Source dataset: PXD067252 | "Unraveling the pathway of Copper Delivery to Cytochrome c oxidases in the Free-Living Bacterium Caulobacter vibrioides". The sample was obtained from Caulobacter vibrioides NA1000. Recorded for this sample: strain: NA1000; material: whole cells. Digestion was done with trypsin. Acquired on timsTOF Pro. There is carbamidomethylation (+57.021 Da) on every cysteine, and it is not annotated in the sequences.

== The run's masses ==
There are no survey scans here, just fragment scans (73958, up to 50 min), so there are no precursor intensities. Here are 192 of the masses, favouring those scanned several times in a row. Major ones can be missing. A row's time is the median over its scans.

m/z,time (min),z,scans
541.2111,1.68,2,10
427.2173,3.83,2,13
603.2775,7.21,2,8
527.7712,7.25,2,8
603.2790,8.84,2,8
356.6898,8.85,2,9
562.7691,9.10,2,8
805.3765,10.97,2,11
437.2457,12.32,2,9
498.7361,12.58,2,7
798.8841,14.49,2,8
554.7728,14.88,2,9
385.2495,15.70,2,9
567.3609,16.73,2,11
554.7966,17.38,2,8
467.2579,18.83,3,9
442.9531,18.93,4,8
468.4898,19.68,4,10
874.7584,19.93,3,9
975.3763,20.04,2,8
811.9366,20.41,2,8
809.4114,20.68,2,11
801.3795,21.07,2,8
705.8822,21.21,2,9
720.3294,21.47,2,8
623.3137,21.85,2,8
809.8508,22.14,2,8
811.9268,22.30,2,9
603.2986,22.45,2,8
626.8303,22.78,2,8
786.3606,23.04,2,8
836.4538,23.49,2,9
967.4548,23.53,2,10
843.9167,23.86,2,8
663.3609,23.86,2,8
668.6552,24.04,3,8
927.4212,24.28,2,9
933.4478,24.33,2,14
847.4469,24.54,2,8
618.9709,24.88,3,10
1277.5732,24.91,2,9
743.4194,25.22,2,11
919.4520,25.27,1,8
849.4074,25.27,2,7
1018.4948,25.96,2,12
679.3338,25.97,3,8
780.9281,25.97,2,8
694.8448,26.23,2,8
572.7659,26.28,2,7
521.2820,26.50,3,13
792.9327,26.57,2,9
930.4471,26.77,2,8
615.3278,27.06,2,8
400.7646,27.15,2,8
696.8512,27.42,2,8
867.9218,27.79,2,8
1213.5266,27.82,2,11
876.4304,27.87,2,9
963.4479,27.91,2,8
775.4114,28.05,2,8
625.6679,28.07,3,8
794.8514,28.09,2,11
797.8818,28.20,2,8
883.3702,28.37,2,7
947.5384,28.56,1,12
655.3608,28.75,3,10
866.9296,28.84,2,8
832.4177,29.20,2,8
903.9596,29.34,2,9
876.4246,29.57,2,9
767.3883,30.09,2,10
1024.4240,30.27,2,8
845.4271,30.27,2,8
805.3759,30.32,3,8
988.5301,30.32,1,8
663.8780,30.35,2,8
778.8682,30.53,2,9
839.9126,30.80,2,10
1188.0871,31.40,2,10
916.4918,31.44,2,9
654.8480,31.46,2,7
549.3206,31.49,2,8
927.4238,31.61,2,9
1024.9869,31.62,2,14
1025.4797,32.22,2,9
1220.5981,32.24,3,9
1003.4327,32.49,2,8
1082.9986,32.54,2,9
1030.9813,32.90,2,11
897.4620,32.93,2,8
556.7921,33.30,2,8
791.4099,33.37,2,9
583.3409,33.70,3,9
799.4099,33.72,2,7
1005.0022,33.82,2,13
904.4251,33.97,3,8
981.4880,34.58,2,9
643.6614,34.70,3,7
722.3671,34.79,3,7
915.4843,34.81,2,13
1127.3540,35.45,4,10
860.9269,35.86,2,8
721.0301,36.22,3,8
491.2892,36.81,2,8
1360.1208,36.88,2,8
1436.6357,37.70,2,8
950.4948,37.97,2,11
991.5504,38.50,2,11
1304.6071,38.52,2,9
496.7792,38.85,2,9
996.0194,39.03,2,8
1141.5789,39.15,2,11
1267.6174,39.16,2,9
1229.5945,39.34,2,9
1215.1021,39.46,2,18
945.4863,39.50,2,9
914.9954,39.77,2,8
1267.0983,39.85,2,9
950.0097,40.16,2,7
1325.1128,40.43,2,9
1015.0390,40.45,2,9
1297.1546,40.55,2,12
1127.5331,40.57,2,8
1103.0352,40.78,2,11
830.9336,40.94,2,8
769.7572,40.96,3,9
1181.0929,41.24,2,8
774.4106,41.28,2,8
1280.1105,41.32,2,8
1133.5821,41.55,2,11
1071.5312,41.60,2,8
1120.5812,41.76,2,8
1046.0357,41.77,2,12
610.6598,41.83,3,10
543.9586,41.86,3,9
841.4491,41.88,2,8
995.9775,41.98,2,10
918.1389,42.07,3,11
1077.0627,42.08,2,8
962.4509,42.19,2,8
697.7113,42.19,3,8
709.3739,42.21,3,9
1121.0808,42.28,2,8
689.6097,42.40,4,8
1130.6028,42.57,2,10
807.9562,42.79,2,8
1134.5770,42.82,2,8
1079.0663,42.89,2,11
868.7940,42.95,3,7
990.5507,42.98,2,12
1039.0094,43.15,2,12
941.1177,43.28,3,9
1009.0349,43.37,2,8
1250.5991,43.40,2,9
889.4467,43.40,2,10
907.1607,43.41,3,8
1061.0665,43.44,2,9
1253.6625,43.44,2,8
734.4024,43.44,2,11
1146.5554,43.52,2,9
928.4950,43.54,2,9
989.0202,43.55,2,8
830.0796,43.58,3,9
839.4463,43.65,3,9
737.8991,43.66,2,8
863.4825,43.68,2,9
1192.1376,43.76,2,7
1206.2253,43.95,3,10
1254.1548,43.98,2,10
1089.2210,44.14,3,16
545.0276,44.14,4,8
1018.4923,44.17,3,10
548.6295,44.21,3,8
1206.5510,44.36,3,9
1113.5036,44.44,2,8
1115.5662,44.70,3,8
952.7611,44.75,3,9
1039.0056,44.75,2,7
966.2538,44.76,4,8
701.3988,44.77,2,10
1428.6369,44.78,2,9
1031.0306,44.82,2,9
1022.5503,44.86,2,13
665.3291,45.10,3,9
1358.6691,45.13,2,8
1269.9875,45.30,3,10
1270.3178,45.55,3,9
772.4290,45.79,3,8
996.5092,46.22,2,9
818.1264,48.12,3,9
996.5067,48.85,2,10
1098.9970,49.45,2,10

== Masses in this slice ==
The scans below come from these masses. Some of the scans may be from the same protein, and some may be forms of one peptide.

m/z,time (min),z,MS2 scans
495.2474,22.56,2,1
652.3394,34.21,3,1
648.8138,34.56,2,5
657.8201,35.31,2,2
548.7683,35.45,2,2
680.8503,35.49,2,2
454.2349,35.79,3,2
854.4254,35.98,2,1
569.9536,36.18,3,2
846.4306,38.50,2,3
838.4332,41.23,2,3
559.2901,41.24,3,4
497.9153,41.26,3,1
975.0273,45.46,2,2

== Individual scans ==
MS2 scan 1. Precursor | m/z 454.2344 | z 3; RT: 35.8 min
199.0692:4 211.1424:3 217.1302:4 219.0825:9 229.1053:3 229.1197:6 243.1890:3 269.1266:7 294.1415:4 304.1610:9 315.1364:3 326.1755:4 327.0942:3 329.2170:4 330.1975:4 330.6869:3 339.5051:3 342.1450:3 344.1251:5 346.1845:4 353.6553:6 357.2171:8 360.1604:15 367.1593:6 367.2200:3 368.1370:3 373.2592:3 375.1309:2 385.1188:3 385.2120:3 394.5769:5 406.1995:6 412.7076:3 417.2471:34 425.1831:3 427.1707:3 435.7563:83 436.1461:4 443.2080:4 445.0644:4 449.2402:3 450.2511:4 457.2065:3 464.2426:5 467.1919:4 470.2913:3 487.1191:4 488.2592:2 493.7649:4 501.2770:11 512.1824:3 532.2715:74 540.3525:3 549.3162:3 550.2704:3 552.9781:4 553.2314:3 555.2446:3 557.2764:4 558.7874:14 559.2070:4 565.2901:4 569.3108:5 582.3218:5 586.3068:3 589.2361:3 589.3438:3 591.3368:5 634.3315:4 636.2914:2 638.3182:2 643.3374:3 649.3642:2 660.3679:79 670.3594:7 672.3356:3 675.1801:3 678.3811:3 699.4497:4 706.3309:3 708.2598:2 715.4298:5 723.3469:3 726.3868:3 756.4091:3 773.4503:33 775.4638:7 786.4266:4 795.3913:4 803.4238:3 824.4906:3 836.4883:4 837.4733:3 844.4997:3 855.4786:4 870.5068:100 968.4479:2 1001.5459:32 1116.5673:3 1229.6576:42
Putative peptide: MLDMPLKDIER (almost certain)
From: DNA-directed RNA polymerase subunit beta' (rpoC, Q9AAU1)
Explained peaks: 870.51 y7 | 435.76 y7++ | 660.37 y5 | 532.27 y4 | 1229.66 y10 | 417.25 y3 | 773.45 y6 | 1001.55 y8 | 360.16 b3 | 558.79 y9++ | 501.28 y8++ | 304.16 y2 | 229.12 int LD | 344.13 int DMP | 550.27 y9-NH3++ | 330.69 y5++ | 1116.57 y9 | 211.14 int PL | 342.15 b3-H2O | 643.34 y5-NH3

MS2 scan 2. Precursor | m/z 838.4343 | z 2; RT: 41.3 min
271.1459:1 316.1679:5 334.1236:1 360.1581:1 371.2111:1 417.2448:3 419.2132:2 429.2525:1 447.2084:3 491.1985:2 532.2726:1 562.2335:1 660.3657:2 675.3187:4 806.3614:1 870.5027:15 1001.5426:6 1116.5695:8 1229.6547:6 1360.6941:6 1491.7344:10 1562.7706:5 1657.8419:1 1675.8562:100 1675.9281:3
Relative to scan 1, this peptide measures about 315.17 Da heavier. Recurring here: scan 1's y3, y4, y5, y7, y8, y9 and y10. Shifted by that mass: that scan's b3 to 675.32 (b6 here).
Putative peptide: IAMMLDMPLKDIER (almost certain)
From: DNA-directed RNA polymerase subunit beta' (rpoC, Q9AAU1)
Explained peaks: 1675.86 precursor | 870.50 y7 | 1491.73 y12 | 1116.57 y9 | 1001.54 y8 | 1229.65 y10 | 1360.69 y11 | 1562.77 y13 | 316.17 b3 | 675.32 b6 | 447.21 b4 | 417.24 y3 | 660.37 y5 | 491.20 int MMLD | 419.21 a4 | 532.27 y4 | 806.36 b7 | 334.12 int AMM | 360.16 int MLD

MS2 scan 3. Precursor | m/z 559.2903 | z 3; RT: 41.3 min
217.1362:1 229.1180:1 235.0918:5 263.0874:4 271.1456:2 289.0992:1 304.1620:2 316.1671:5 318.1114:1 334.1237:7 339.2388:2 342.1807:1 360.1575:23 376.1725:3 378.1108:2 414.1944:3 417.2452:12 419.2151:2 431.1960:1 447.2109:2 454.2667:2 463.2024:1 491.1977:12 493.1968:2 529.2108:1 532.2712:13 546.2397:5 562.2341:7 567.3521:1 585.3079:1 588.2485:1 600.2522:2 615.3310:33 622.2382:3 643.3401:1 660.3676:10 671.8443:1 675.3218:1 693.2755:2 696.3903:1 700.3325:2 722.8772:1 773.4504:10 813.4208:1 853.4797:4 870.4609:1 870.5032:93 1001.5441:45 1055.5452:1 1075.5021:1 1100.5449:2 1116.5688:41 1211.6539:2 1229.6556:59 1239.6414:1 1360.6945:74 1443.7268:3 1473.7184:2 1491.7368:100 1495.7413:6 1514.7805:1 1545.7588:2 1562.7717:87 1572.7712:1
The same neutral mass as scan 2, at another charge and at about the same time. The peaks in common include that scan's y5, y7, y8, y9, y10, y11, y12 and y13.
Putative peptide: IAMMLDMPLKDIER (almost certain)
From: DNA-directed RNA polymerase subunit beta' (rpoC, Q9AAU1)
Explained peaks: 1491.74 y12 | 870.50 y7 | 1562.77 y13 | 1360.69 y11 | 1229.66 y10 | 1001.54 y8 | 1116.57 y9 | 615.33 y10++ | 360.16 int MLD | 532.27 y4 | 491.20 int MMLD | 417.25 y3 | 660.37 y5 | 773.45 y6 | 334.12 int AMM | 235.09 int MM-CO | 316.17 b3 | 853.48 y7-NH3 | 263.09 int MM | 376.17 int MML | 447.21 b4 | 454.27 int PLKD | 1545.76 y13-NH3 | 339.24 int PLK | 1211.65 y10-H2O | 304.16 y2 | 419.22 a4 | 1473.72 y12-H2O | 696.39 int PLKDIE | 229.12 int LD | 671.84 y11-H2O++ | 643.34 y5-NH3 | 567.35 int PLKDI | 675.32 b6

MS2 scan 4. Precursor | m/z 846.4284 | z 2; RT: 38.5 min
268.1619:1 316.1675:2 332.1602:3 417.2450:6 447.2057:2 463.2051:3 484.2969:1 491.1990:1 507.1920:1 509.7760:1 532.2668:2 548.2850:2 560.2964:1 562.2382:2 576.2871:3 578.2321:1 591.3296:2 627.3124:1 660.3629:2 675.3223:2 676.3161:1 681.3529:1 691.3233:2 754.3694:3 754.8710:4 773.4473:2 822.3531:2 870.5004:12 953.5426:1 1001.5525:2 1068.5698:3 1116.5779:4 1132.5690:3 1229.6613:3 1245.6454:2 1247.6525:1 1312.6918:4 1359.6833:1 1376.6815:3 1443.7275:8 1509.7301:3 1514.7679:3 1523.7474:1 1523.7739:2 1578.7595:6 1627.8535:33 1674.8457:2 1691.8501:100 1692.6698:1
Compared with scan 2, the neutral mass is about 15.99 Da heavier. The peaks in common include that scan's b3, y3, y4, y5, y7, y8, y9 and y10. Shifted by that mass: scan 2's b4 to 463.21, b6 to 691.32, b7 to 822.35, y11 to 1376.68, y13 to 1578.76.
Putative peptide: IAMM(+15.99)LDMPLKDIER (more likely than not); else IAMMLDM(+15.99)PLKDIER (less likely)
The fragments leave the site open.
From: DNA-directed RNA polymerase subunit beta' (rpoC, Q9AAU1)
Explained peaks (best match): 1691.85 precursor | 870.50 y7 | 1443.73 y12-CH4SO | 417.25 y3 | 1578.76 y13 | 1116.58 y9 | 1312.69 y11-CH4SO | 754.87 y12++ isotope | 754.37 y12++ | 1514.77 y13-CH4SO | 1376.68 y11 | 1229.66 y10 | 463.21 b4 | 576.29 b5 | 532.27 y4 | 316.17 b3 | 1001.55 y8 | 691.32 b6 | 773.45 y6 | 660.36 y5 | 822.35 b7 | 507.19 int MM(+15.99)LD | 627.31 b6-CH4SO | 1359.68 y11-NH3

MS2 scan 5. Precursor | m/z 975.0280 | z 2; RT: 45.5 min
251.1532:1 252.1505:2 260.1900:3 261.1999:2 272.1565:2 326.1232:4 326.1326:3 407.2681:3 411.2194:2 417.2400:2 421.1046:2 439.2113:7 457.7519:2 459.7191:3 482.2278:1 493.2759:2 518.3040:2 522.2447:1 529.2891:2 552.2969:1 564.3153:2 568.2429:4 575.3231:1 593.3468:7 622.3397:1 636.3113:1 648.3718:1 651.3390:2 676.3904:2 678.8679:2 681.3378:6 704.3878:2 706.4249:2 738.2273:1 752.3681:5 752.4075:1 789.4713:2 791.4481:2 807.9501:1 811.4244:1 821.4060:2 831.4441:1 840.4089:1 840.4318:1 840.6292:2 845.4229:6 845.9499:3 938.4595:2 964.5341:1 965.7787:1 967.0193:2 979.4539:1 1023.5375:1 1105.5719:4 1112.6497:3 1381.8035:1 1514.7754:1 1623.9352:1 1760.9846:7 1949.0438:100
Putative peptide: MGHIELASPVAHIWFLK (almost certain)
From: DNA-directed RNA polymerase subunit beta' (rpoC, Q9AAU1)
Explained peaks: 1949.04 precursor | 1760.98 y15 | 439.21 b4 | 593.35 y4 | 845.42 b15++ | 681.34 b6 | 752.37 b7 | 407.27 y3 | 326.13 b3 | 706.42 y5 | 411.22 a4 | 821.41 b8-H2O | 704.39 int PVAHIW | 678.87 b13++ | 493.28 int HIEL | 1381.80 y12 | 1623.94 y14

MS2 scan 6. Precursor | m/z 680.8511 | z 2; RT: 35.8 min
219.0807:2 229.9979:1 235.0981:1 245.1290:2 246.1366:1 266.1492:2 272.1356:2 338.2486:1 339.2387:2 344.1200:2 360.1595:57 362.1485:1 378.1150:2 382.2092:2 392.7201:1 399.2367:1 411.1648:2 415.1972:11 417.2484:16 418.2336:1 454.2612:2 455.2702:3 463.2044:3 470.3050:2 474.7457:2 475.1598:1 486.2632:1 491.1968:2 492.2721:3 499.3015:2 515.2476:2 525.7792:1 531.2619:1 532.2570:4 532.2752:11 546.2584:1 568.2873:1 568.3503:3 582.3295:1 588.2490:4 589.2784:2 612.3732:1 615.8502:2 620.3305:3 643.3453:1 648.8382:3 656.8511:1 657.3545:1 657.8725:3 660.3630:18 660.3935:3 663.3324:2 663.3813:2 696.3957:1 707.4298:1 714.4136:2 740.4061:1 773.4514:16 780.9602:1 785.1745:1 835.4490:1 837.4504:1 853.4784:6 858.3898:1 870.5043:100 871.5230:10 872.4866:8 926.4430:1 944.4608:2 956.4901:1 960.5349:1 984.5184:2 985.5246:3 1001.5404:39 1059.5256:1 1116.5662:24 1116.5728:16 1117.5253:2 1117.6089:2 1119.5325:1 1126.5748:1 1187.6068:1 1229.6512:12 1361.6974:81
The same neutral mass as scan 1, in a different charge state and at about the same time. The peaks in common include scan 1's y3, y4, y5, y6, y7, y8, y9 and y10.
Putative peptide: MLDMPLKDIER (almost certain)
From: DNA-directed RNA polymerase subunit beta' (rpoC, Q9AAU1)
Explained peaks: 870.50 y7 | 360.16 b3 | 1001.54 y8 | 660.36 y5 | 417.25 y3 | 1116.57 y9 | 773.45 y6 | 1229.65 y10 | 532.28 y4 | 853.48 y7-NH3 | 588.25 b5 | 463.20 a4 | 492.27 y8-H2O++ | 491.20 b4 | 339.24 int PLK | 984.52 y8-NH3 | 515.25 y4-NH3 | 245.13 b2 | 944.46 b8 | 399.24 y3-H2O | 643.35 y5-NH3 | 696.40 int PLKDIE | 926.44 b8-H2O

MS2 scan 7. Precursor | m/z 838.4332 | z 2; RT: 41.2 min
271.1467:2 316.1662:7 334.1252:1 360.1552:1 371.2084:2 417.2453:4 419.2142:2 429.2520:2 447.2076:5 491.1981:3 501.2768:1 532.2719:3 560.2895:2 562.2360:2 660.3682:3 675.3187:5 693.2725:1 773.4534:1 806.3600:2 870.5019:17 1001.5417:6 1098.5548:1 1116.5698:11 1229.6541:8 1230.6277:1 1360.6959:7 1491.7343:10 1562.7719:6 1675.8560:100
Same precursor as scan 2 and at about the same time. Recurring here: scan 2's y5, y7, y8, y9, y10, y11, y12 and y13.
Putative peptide: IAMMLDMPLKDIER (almost certain)
From: DNA-directed RNA polymerase subunit beta' (rpoC, Q9AAU1)
Explained peaks: 1675.86 precursor | 870.50 y7 | 1116.57 y9 | 1491.73 y12 | 1229.65 y10 | 316.17 b3 | 1360.70 y11 | 1001.54 y8 | 1562.77 y13 | 675.32 b6 | 447.21 b4 | 417.25 y3 | 532.27 y4 | 491.20 int MMLD | 660.37 y5 | 419.21 a4 | 806.36 b7 | 560.29 b5 | 334.13 int AMM | 773.45 y6 | 1098.55 y9-H2O | 360.16 int MLD | 501.28 y8++

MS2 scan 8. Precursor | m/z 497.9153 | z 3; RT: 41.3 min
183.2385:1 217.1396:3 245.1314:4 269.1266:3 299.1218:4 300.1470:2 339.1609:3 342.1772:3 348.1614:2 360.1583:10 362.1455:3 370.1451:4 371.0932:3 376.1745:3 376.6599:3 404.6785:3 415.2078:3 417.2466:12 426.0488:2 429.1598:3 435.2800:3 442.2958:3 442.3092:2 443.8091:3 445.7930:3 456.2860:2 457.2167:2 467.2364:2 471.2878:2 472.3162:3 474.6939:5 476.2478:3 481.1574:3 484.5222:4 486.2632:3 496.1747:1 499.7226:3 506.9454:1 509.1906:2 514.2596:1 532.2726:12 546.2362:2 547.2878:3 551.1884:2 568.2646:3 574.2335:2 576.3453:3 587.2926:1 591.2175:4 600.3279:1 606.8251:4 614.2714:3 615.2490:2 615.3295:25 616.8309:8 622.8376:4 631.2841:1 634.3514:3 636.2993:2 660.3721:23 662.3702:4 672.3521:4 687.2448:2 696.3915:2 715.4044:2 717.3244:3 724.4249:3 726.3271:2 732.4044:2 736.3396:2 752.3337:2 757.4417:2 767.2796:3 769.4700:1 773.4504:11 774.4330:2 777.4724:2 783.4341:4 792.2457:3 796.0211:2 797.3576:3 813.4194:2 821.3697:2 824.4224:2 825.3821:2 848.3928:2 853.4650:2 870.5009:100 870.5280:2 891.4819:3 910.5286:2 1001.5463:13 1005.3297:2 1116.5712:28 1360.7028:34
Against scan 6, the neutral mass is about 131.04 Da heavier. Shared peaks include that scan's y3, y4, y5, y6, y7, y8 and y9. Shifted by that mass: scan 6's b2 to 376.17 (b3 here), y10 to 1360.70 (y11 here).
Putative peptide: MMLDMPLKDIER (almost certain)
From: DNA-directed RNA polymerase subunit beta' (rpoC, Q9AAU1)
Explained peaks: 870.50 y7 | 1360.70 y11 | 1116.57 y9 | 615.33 y10++ | 660.37 y5 | 1001.55 y8 | 532.27 y4 | 417.25 y3 | 773.45 y6 | 360.16 int MLD | 245.13 int ML | 606.83 y10-NH3++ | 376.17 b3 | 696.39 int PLKDIE | 853.47 y7-NH3 | 514.26 y4-H2O

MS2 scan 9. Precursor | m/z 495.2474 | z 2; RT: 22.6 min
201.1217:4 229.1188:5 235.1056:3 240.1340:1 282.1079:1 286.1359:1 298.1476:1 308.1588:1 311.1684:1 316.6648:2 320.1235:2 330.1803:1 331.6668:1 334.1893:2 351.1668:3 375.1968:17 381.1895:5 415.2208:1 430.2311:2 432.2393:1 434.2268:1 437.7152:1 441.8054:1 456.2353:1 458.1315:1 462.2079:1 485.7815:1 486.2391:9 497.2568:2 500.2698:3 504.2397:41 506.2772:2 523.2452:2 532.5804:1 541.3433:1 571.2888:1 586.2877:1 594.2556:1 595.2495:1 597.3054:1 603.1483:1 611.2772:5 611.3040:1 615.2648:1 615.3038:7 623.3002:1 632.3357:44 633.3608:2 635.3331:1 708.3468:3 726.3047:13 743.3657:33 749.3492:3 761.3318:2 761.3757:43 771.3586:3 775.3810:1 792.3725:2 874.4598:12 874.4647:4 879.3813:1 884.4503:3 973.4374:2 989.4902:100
Putative peptide: DLEKEAER (almost certain)
From: DNA-directed RNA polymerase subunit beta' (rpoC, Q9AAU1)
Explained peaks: 989.49 precursor | 632.34 y5 | 761.38 y6 | 504.24 y4 | 743.37 y6-H2O | 375.20 y3 | 486.24 precursor-H2O++ | 615.30 b5 | 381.19 y6++ | 229.12 b2 | 201.12 a2 | 874.46 y7 | 500.27 int LEKE | 308.16 b5++

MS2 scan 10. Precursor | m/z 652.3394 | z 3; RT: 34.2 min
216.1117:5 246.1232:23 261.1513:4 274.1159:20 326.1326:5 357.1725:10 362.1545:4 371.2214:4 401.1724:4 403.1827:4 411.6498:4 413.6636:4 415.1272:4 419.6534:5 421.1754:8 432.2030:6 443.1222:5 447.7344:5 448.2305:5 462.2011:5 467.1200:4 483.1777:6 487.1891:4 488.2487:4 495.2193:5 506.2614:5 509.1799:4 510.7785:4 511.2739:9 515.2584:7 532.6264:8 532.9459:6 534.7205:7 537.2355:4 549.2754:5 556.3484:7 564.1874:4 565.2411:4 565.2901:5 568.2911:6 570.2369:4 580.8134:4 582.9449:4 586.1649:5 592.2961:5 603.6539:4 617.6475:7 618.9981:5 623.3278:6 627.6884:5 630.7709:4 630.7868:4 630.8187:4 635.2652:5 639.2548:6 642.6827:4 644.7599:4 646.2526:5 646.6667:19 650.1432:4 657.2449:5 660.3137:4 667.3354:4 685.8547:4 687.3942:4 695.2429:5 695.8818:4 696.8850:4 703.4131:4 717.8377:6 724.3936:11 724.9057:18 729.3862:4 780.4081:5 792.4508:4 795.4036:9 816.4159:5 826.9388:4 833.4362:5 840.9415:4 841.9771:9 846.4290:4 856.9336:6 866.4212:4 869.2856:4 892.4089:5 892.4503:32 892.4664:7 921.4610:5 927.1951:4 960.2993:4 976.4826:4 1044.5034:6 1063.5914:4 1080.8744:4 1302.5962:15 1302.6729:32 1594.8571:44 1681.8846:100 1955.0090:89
Putative peptide: SWSFGEIKKPETINYR (highly likely)
From: DNA-directed RNA polymerase subunit beta' (rpoC, Q9AAU1)
Explained peaks: 1681.88 y14 | 1955.01 precursor | 1594.86 y13 | 892.45 y7 | 246.12 a2 | 274.12 b2 | 646.67 precursor-NH3+++ | 724.39 y12++ | 795.40 y6 | 623.33 y15+++ | 580.81 b10++ | 695.88 y11++ | 510.78 y8++ | 565.24 b5

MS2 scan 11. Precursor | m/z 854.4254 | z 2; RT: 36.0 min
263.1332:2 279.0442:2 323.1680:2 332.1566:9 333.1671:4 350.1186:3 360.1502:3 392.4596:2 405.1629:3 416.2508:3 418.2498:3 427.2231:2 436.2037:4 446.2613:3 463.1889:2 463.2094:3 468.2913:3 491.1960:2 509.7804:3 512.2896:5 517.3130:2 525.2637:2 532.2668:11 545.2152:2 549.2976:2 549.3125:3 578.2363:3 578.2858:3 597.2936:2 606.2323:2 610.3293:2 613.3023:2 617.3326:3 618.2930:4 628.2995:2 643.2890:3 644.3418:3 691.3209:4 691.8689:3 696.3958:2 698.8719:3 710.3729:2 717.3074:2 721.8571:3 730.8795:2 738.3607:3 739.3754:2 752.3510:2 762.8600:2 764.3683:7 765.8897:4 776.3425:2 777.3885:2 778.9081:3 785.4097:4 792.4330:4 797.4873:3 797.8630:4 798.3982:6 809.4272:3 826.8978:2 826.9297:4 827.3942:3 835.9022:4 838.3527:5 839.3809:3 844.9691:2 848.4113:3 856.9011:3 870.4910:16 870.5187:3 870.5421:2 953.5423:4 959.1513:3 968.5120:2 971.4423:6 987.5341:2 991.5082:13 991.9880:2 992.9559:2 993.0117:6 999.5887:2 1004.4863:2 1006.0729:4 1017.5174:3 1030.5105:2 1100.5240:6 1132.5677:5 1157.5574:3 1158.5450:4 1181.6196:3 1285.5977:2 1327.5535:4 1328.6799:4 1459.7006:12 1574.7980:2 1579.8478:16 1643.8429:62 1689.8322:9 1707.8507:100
Against scan 2, the neutral mass is about 31.98 Da heavier. Recurring here: scan 2's y4 and y7. Moved by the same mass: scan 2's b7 to 838.35.
Putative peptide: IAMM(+15.99)LDM(+15.99)PLKDIER (about even); else IAM(+15.99)MLDM(+15.99)PLKDIER (about even)
The fragments leave the site open.
From: DNA-directed RNA polymerase subunit beta' (rpoC, Q9AAU1)
Explained peaks (best match): 1707.85 precursor | 870.49 y7 | 532.27 y4 | 512.29 b5-CH4SO | 838.35 b7 | 1132.57 y9 | 691.32 b6 | 953.54 y8-CH4SO | 463.21 b4

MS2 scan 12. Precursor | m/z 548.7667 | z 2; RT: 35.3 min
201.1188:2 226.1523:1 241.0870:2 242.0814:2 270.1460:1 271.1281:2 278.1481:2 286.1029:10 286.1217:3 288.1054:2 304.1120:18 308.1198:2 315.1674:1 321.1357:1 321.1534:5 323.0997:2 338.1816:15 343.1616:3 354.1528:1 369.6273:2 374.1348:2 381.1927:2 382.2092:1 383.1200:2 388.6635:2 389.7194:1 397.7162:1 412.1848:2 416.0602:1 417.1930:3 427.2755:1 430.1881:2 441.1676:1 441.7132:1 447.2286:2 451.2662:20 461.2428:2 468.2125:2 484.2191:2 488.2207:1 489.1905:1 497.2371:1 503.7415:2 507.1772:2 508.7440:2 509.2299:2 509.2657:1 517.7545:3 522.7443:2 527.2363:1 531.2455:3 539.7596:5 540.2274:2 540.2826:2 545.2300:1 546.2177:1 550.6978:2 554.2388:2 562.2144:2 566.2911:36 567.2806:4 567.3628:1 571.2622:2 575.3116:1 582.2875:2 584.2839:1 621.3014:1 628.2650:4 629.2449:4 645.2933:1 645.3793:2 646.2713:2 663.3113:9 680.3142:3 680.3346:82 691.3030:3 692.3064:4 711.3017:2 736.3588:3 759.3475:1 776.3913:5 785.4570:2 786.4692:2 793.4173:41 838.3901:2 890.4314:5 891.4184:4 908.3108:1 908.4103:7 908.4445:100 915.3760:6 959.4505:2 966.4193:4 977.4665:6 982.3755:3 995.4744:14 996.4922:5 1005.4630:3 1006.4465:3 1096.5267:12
Putative peptide: TSDLNDLYR (almost certain)
From: DNA-directed RNA polymerase subunit beta' (rpoC, Q9AAU1)
Explained peaks: 908.44 y7 | 680.33 y5 | 793.42 y6 | 566.29 y4 | 451.27 y3 | 304.11 b3 | 338.18 y2 | 995.47 y8 | 1096.53 precursor | 286.10 b3-H2O | 663.31 y5-NH3 | 977.47 y8-H2O | 776.39 y6-NH3 | 539.76 precursor-H2O++ | 321.15 y2-NH3 | 890.43 y7-H2O | 891.42 y7-NH3 | 629.24 b6-NH3 | 343.16 int DLN | 531.25 b5 | 417.19 b4 | 646.27 b6 | 759.35 b7

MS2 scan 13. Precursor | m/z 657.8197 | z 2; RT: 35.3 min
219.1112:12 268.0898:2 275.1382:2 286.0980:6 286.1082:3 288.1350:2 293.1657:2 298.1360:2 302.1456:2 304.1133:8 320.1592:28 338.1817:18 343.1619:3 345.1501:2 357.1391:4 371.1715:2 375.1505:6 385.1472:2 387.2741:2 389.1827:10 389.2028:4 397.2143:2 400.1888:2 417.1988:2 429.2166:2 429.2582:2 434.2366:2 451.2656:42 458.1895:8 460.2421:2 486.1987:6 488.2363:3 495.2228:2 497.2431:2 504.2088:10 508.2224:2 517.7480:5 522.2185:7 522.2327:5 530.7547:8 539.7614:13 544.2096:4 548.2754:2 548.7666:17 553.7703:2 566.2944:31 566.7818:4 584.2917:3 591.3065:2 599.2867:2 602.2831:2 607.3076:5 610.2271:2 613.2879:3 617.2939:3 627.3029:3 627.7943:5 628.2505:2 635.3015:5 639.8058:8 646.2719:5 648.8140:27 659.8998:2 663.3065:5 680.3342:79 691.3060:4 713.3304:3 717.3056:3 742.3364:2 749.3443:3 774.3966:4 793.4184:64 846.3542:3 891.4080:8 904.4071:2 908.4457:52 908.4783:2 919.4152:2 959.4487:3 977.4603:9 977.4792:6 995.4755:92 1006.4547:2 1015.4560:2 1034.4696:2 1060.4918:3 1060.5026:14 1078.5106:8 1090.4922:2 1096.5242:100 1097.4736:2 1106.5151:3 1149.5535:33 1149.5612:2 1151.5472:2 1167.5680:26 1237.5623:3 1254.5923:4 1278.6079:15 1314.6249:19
Against scan 12, the neutral mass is about 218.11 Da heavier. Recurring here: scan 12's y2, y3, y4, y5, y6, y7 and y8. Moved by the same mass: that scan's b3 to 522.22 (b5 here), b4 to 635.30 (b6 here), b5 to 749.34 (b7 here), b7 to 977.46 (b9 here).
Putative peptide: FATSDLNDLYR (almost certain)
From: DNA-directed RNA polymerase subunit beta' (rpoC, Q9AAU1)
Explained peaks: 1096.52 y9 | 995.48 y8 | 680.33 y5 | 793.42 y6 | 908.45 y7 | 451.27 y3 | 1149.55 y10-H2O | 566.29 y4 | 320.16 b3 | 648.81 precursor-H2O++ | 1167.57 y10 | 1314.62 precursor | 338.18 y2 | 548.77 y9++ | 539.76 y9-H2O++ | 219.11 b2 | 389.18 b4-H2O | 504.21 b5-H2O | 977.46 b9 | 458.19 int DLND | 304.11 int TSD | 1078.51 y9-H2O | 522.22 b5 | 375.15 int ATSD | 663.31 y5-NH3 | 607.31 a6 | 635.30 b6 | 343.16 int DLN | 617.29 b6-H2O | 749.34 b7 | 846.35 b8-H2O | 959.45 b9-H2O | 397.21 y6++ | 417.20 int TSDL | 302.15 b3-H2O | 434.24 y3-NH3

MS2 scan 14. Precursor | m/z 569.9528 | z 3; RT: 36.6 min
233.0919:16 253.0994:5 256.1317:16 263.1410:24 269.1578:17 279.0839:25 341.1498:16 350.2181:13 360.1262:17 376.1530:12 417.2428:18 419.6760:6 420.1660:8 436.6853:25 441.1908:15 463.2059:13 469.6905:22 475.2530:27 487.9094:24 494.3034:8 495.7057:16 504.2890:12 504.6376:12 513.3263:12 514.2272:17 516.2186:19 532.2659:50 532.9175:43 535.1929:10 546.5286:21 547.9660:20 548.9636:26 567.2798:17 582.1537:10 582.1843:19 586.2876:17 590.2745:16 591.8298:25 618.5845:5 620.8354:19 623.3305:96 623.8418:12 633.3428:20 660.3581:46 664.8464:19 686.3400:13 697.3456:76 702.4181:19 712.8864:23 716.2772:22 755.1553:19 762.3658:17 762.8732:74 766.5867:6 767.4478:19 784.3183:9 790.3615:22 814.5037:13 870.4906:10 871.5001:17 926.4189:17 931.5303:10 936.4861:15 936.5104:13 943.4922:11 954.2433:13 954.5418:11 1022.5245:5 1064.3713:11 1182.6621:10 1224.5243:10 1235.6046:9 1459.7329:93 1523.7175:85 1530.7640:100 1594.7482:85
Relative to scan 2, this peptide measures about 31.98 Da heavier. The peaks in common include that scan's y3, y4, y5 and y7. Moved by the same mass: scan 2's y12 to 1523.72, y13 to 1594.75.
Putative peptide: IAMM(+15.99)LDM(+15.99)PLKDIER (more likely than not); else IAM(+15.99)MLDM(+15.99)PLKDIER (less likely)
The fragments leave the site open.
From: DNA-directed RNA polymerase subunit beta' (rpoC, Q9AAU1)
Explained peaks (best match): 1530.76 y13-CH4SO | 623.33 y10++ | 1523.72 y12 | 1594.75 y13 | 532.27 y4 | 660.36 y5 | 417.24 y3 | 762.37 y12++ | 463.21 b4 | 376.15 int M(+15.99)LD | 870.49 y7

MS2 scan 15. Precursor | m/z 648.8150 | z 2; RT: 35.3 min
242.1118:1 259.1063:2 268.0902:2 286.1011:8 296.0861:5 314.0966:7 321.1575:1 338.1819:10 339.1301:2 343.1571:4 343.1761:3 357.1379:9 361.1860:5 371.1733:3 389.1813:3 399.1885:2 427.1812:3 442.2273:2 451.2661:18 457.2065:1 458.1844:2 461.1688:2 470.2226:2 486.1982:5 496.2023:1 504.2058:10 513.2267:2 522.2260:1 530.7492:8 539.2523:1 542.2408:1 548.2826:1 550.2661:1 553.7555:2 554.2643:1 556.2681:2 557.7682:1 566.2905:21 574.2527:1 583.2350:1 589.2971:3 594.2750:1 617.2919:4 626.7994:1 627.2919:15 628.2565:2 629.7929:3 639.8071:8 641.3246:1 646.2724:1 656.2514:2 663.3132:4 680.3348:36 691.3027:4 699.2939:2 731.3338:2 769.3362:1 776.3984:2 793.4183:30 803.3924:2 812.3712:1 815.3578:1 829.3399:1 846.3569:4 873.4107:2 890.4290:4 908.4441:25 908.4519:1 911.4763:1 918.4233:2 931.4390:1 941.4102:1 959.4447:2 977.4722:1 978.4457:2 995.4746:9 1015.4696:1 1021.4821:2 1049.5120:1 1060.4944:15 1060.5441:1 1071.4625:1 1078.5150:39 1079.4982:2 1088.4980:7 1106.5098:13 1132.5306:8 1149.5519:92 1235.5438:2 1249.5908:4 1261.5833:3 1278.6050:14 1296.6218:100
Compared with scan 13, this peptide measures about 18.01 Da lighter. The peaks in common include that scan's y2, y3, y4, y5, y6, y7 and y8. Moved by the same mass: scan 13's b5 to 504.21, b6 to 617.29, b7 to 731.33, b9 to 959.44, y9 to 1078.52.
Putative peptide: FAT(-18.01)SDLNDLYR (highly likely)
From: DNA-directed RNA polymerase subunit beta' (rpoC, Q9AAU1)
Explained peaks: 1296.62 precursor | 1149.55 y10 | 1078.52 y9 | 680.33 y5 | 793.42 y6 | 908.44 y7 | 566.29 y4 | 451.27 y3 | 1060.49 y9-H2O | 338.18 y2 | 504.21 b5 | 995.47 y8 | 357.14 int AT(-18.01)SD | 639.81 precursor-H2O++ | 286.10 int T(-18.01)SD | 1132.53 y10-NH3 | 361.19 a4 | 486.20 b5-H2O | 663.31 y5-NH3 | 846.36 b8 | 617.29 b6 | 890.43 y7-H2O | 389.18 b4 | 589.30 a6 | 371.17 b4-H2O | 399.19 int T(-18.01)SDL | 458.18 int DLND | 268.09 int T(-18.01)SD-H2O | 776.40 y6-NH3 | 731.33 b7 | 978.45 y8-NH3 | 959.44 b9 | 548.28 y4-H2O | 321.16 y2-NH3 | 829.34 b8-NH3 | 977.47 y8-H2O | 242.11 int AT(-18.01)S

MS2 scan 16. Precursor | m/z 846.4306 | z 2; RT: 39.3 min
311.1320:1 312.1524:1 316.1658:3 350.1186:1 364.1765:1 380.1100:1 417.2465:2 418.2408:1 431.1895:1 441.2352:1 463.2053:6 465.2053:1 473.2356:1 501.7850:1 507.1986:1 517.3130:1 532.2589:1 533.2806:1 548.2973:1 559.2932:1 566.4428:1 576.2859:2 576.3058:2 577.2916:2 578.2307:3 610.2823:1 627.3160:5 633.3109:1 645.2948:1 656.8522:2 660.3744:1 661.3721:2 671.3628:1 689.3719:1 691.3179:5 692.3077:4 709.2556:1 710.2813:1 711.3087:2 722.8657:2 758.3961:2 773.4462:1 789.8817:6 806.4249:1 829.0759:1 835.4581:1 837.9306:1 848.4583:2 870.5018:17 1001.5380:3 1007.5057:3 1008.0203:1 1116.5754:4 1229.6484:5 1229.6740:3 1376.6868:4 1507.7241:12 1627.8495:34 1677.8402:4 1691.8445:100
Against scan 2, this peptide measures about 15.99 Da heavier. Recurring here: scan 2's b3, y3, y5, y7, y8, y9 and y10. Moved by the same mass: that scan's b4 to 463.21, b6 to 691.32, y11 to 1376.69, y12 to 1507.72.
Putative peptide: IAMM(+15.99)LDMPLKDIER (almost certain)
From: DNA-directed RNA polymerase subunit beta' (rpoC, Q9AAU1)
Explained peaks: 1691.84 precursor | 870.50 y7 | 1507.72 y12 | 463.21 b4 | 789.88 y13++ | 691.32 b6 | 627.32 b6-CH4SO | 1229.65 y10 | 1376.69 y11 | 1116.58 y9 | 316.17 b3 | 1001.54 y8 | 417.25 y3 | 576.29 b5 | 660.37 y5 | 837.93 precursor-NH3++ | 773.45 y6 | 350.12 int AMM(+15.99)

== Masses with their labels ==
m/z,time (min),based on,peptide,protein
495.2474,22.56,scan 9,DLEKEAER,rpoC
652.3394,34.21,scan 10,SWSFGEIKKPETINYR,rpoC
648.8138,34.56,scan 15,FAT(-18.01)SDLNDLYR,rpoC
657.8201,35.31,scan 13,FATSDLNDLYR,rpoC
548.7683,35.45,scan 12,TSDLNDLYR,rpoC
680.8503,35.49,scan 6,MLDMPLKDIER,rpoC
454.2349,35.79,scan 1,MLDMPLKDIER,rpoC
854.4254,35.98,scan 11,IAMM(+15.99)LDM(+15.99)PLKDIER (site uncertain),rpoC
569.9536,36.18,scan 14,IAMM(+15.99)LDM(+15.99)PLKDIER (site uncertain),rpoC
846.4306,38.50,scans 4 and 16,IAMM(+15.99)LDMPLKDIER,rpoC
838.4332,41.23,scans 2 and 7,IAMMLDMPLKDIER,rpoC
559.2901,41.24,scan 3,IAMMLDMPLKDIER,rpoC
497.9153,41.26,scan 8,MMLDMPLKDIER,rpoC
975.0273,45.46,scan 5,MGHIELASPVAHIWFLK,rpoC

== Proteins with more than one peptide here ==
- Scans 1, 2, 3, 4, 5, 6, 7, 8, 9, 10, 11, 12, 13, 14, 15 and 16: 8 peptides of DNA-directed RNA polymerase subunit beta' (rpoC, Q9AAU1). These scans cover residues 33-48, 103-119, 125-138, 195-202 and 262-272 of its 1396 residues.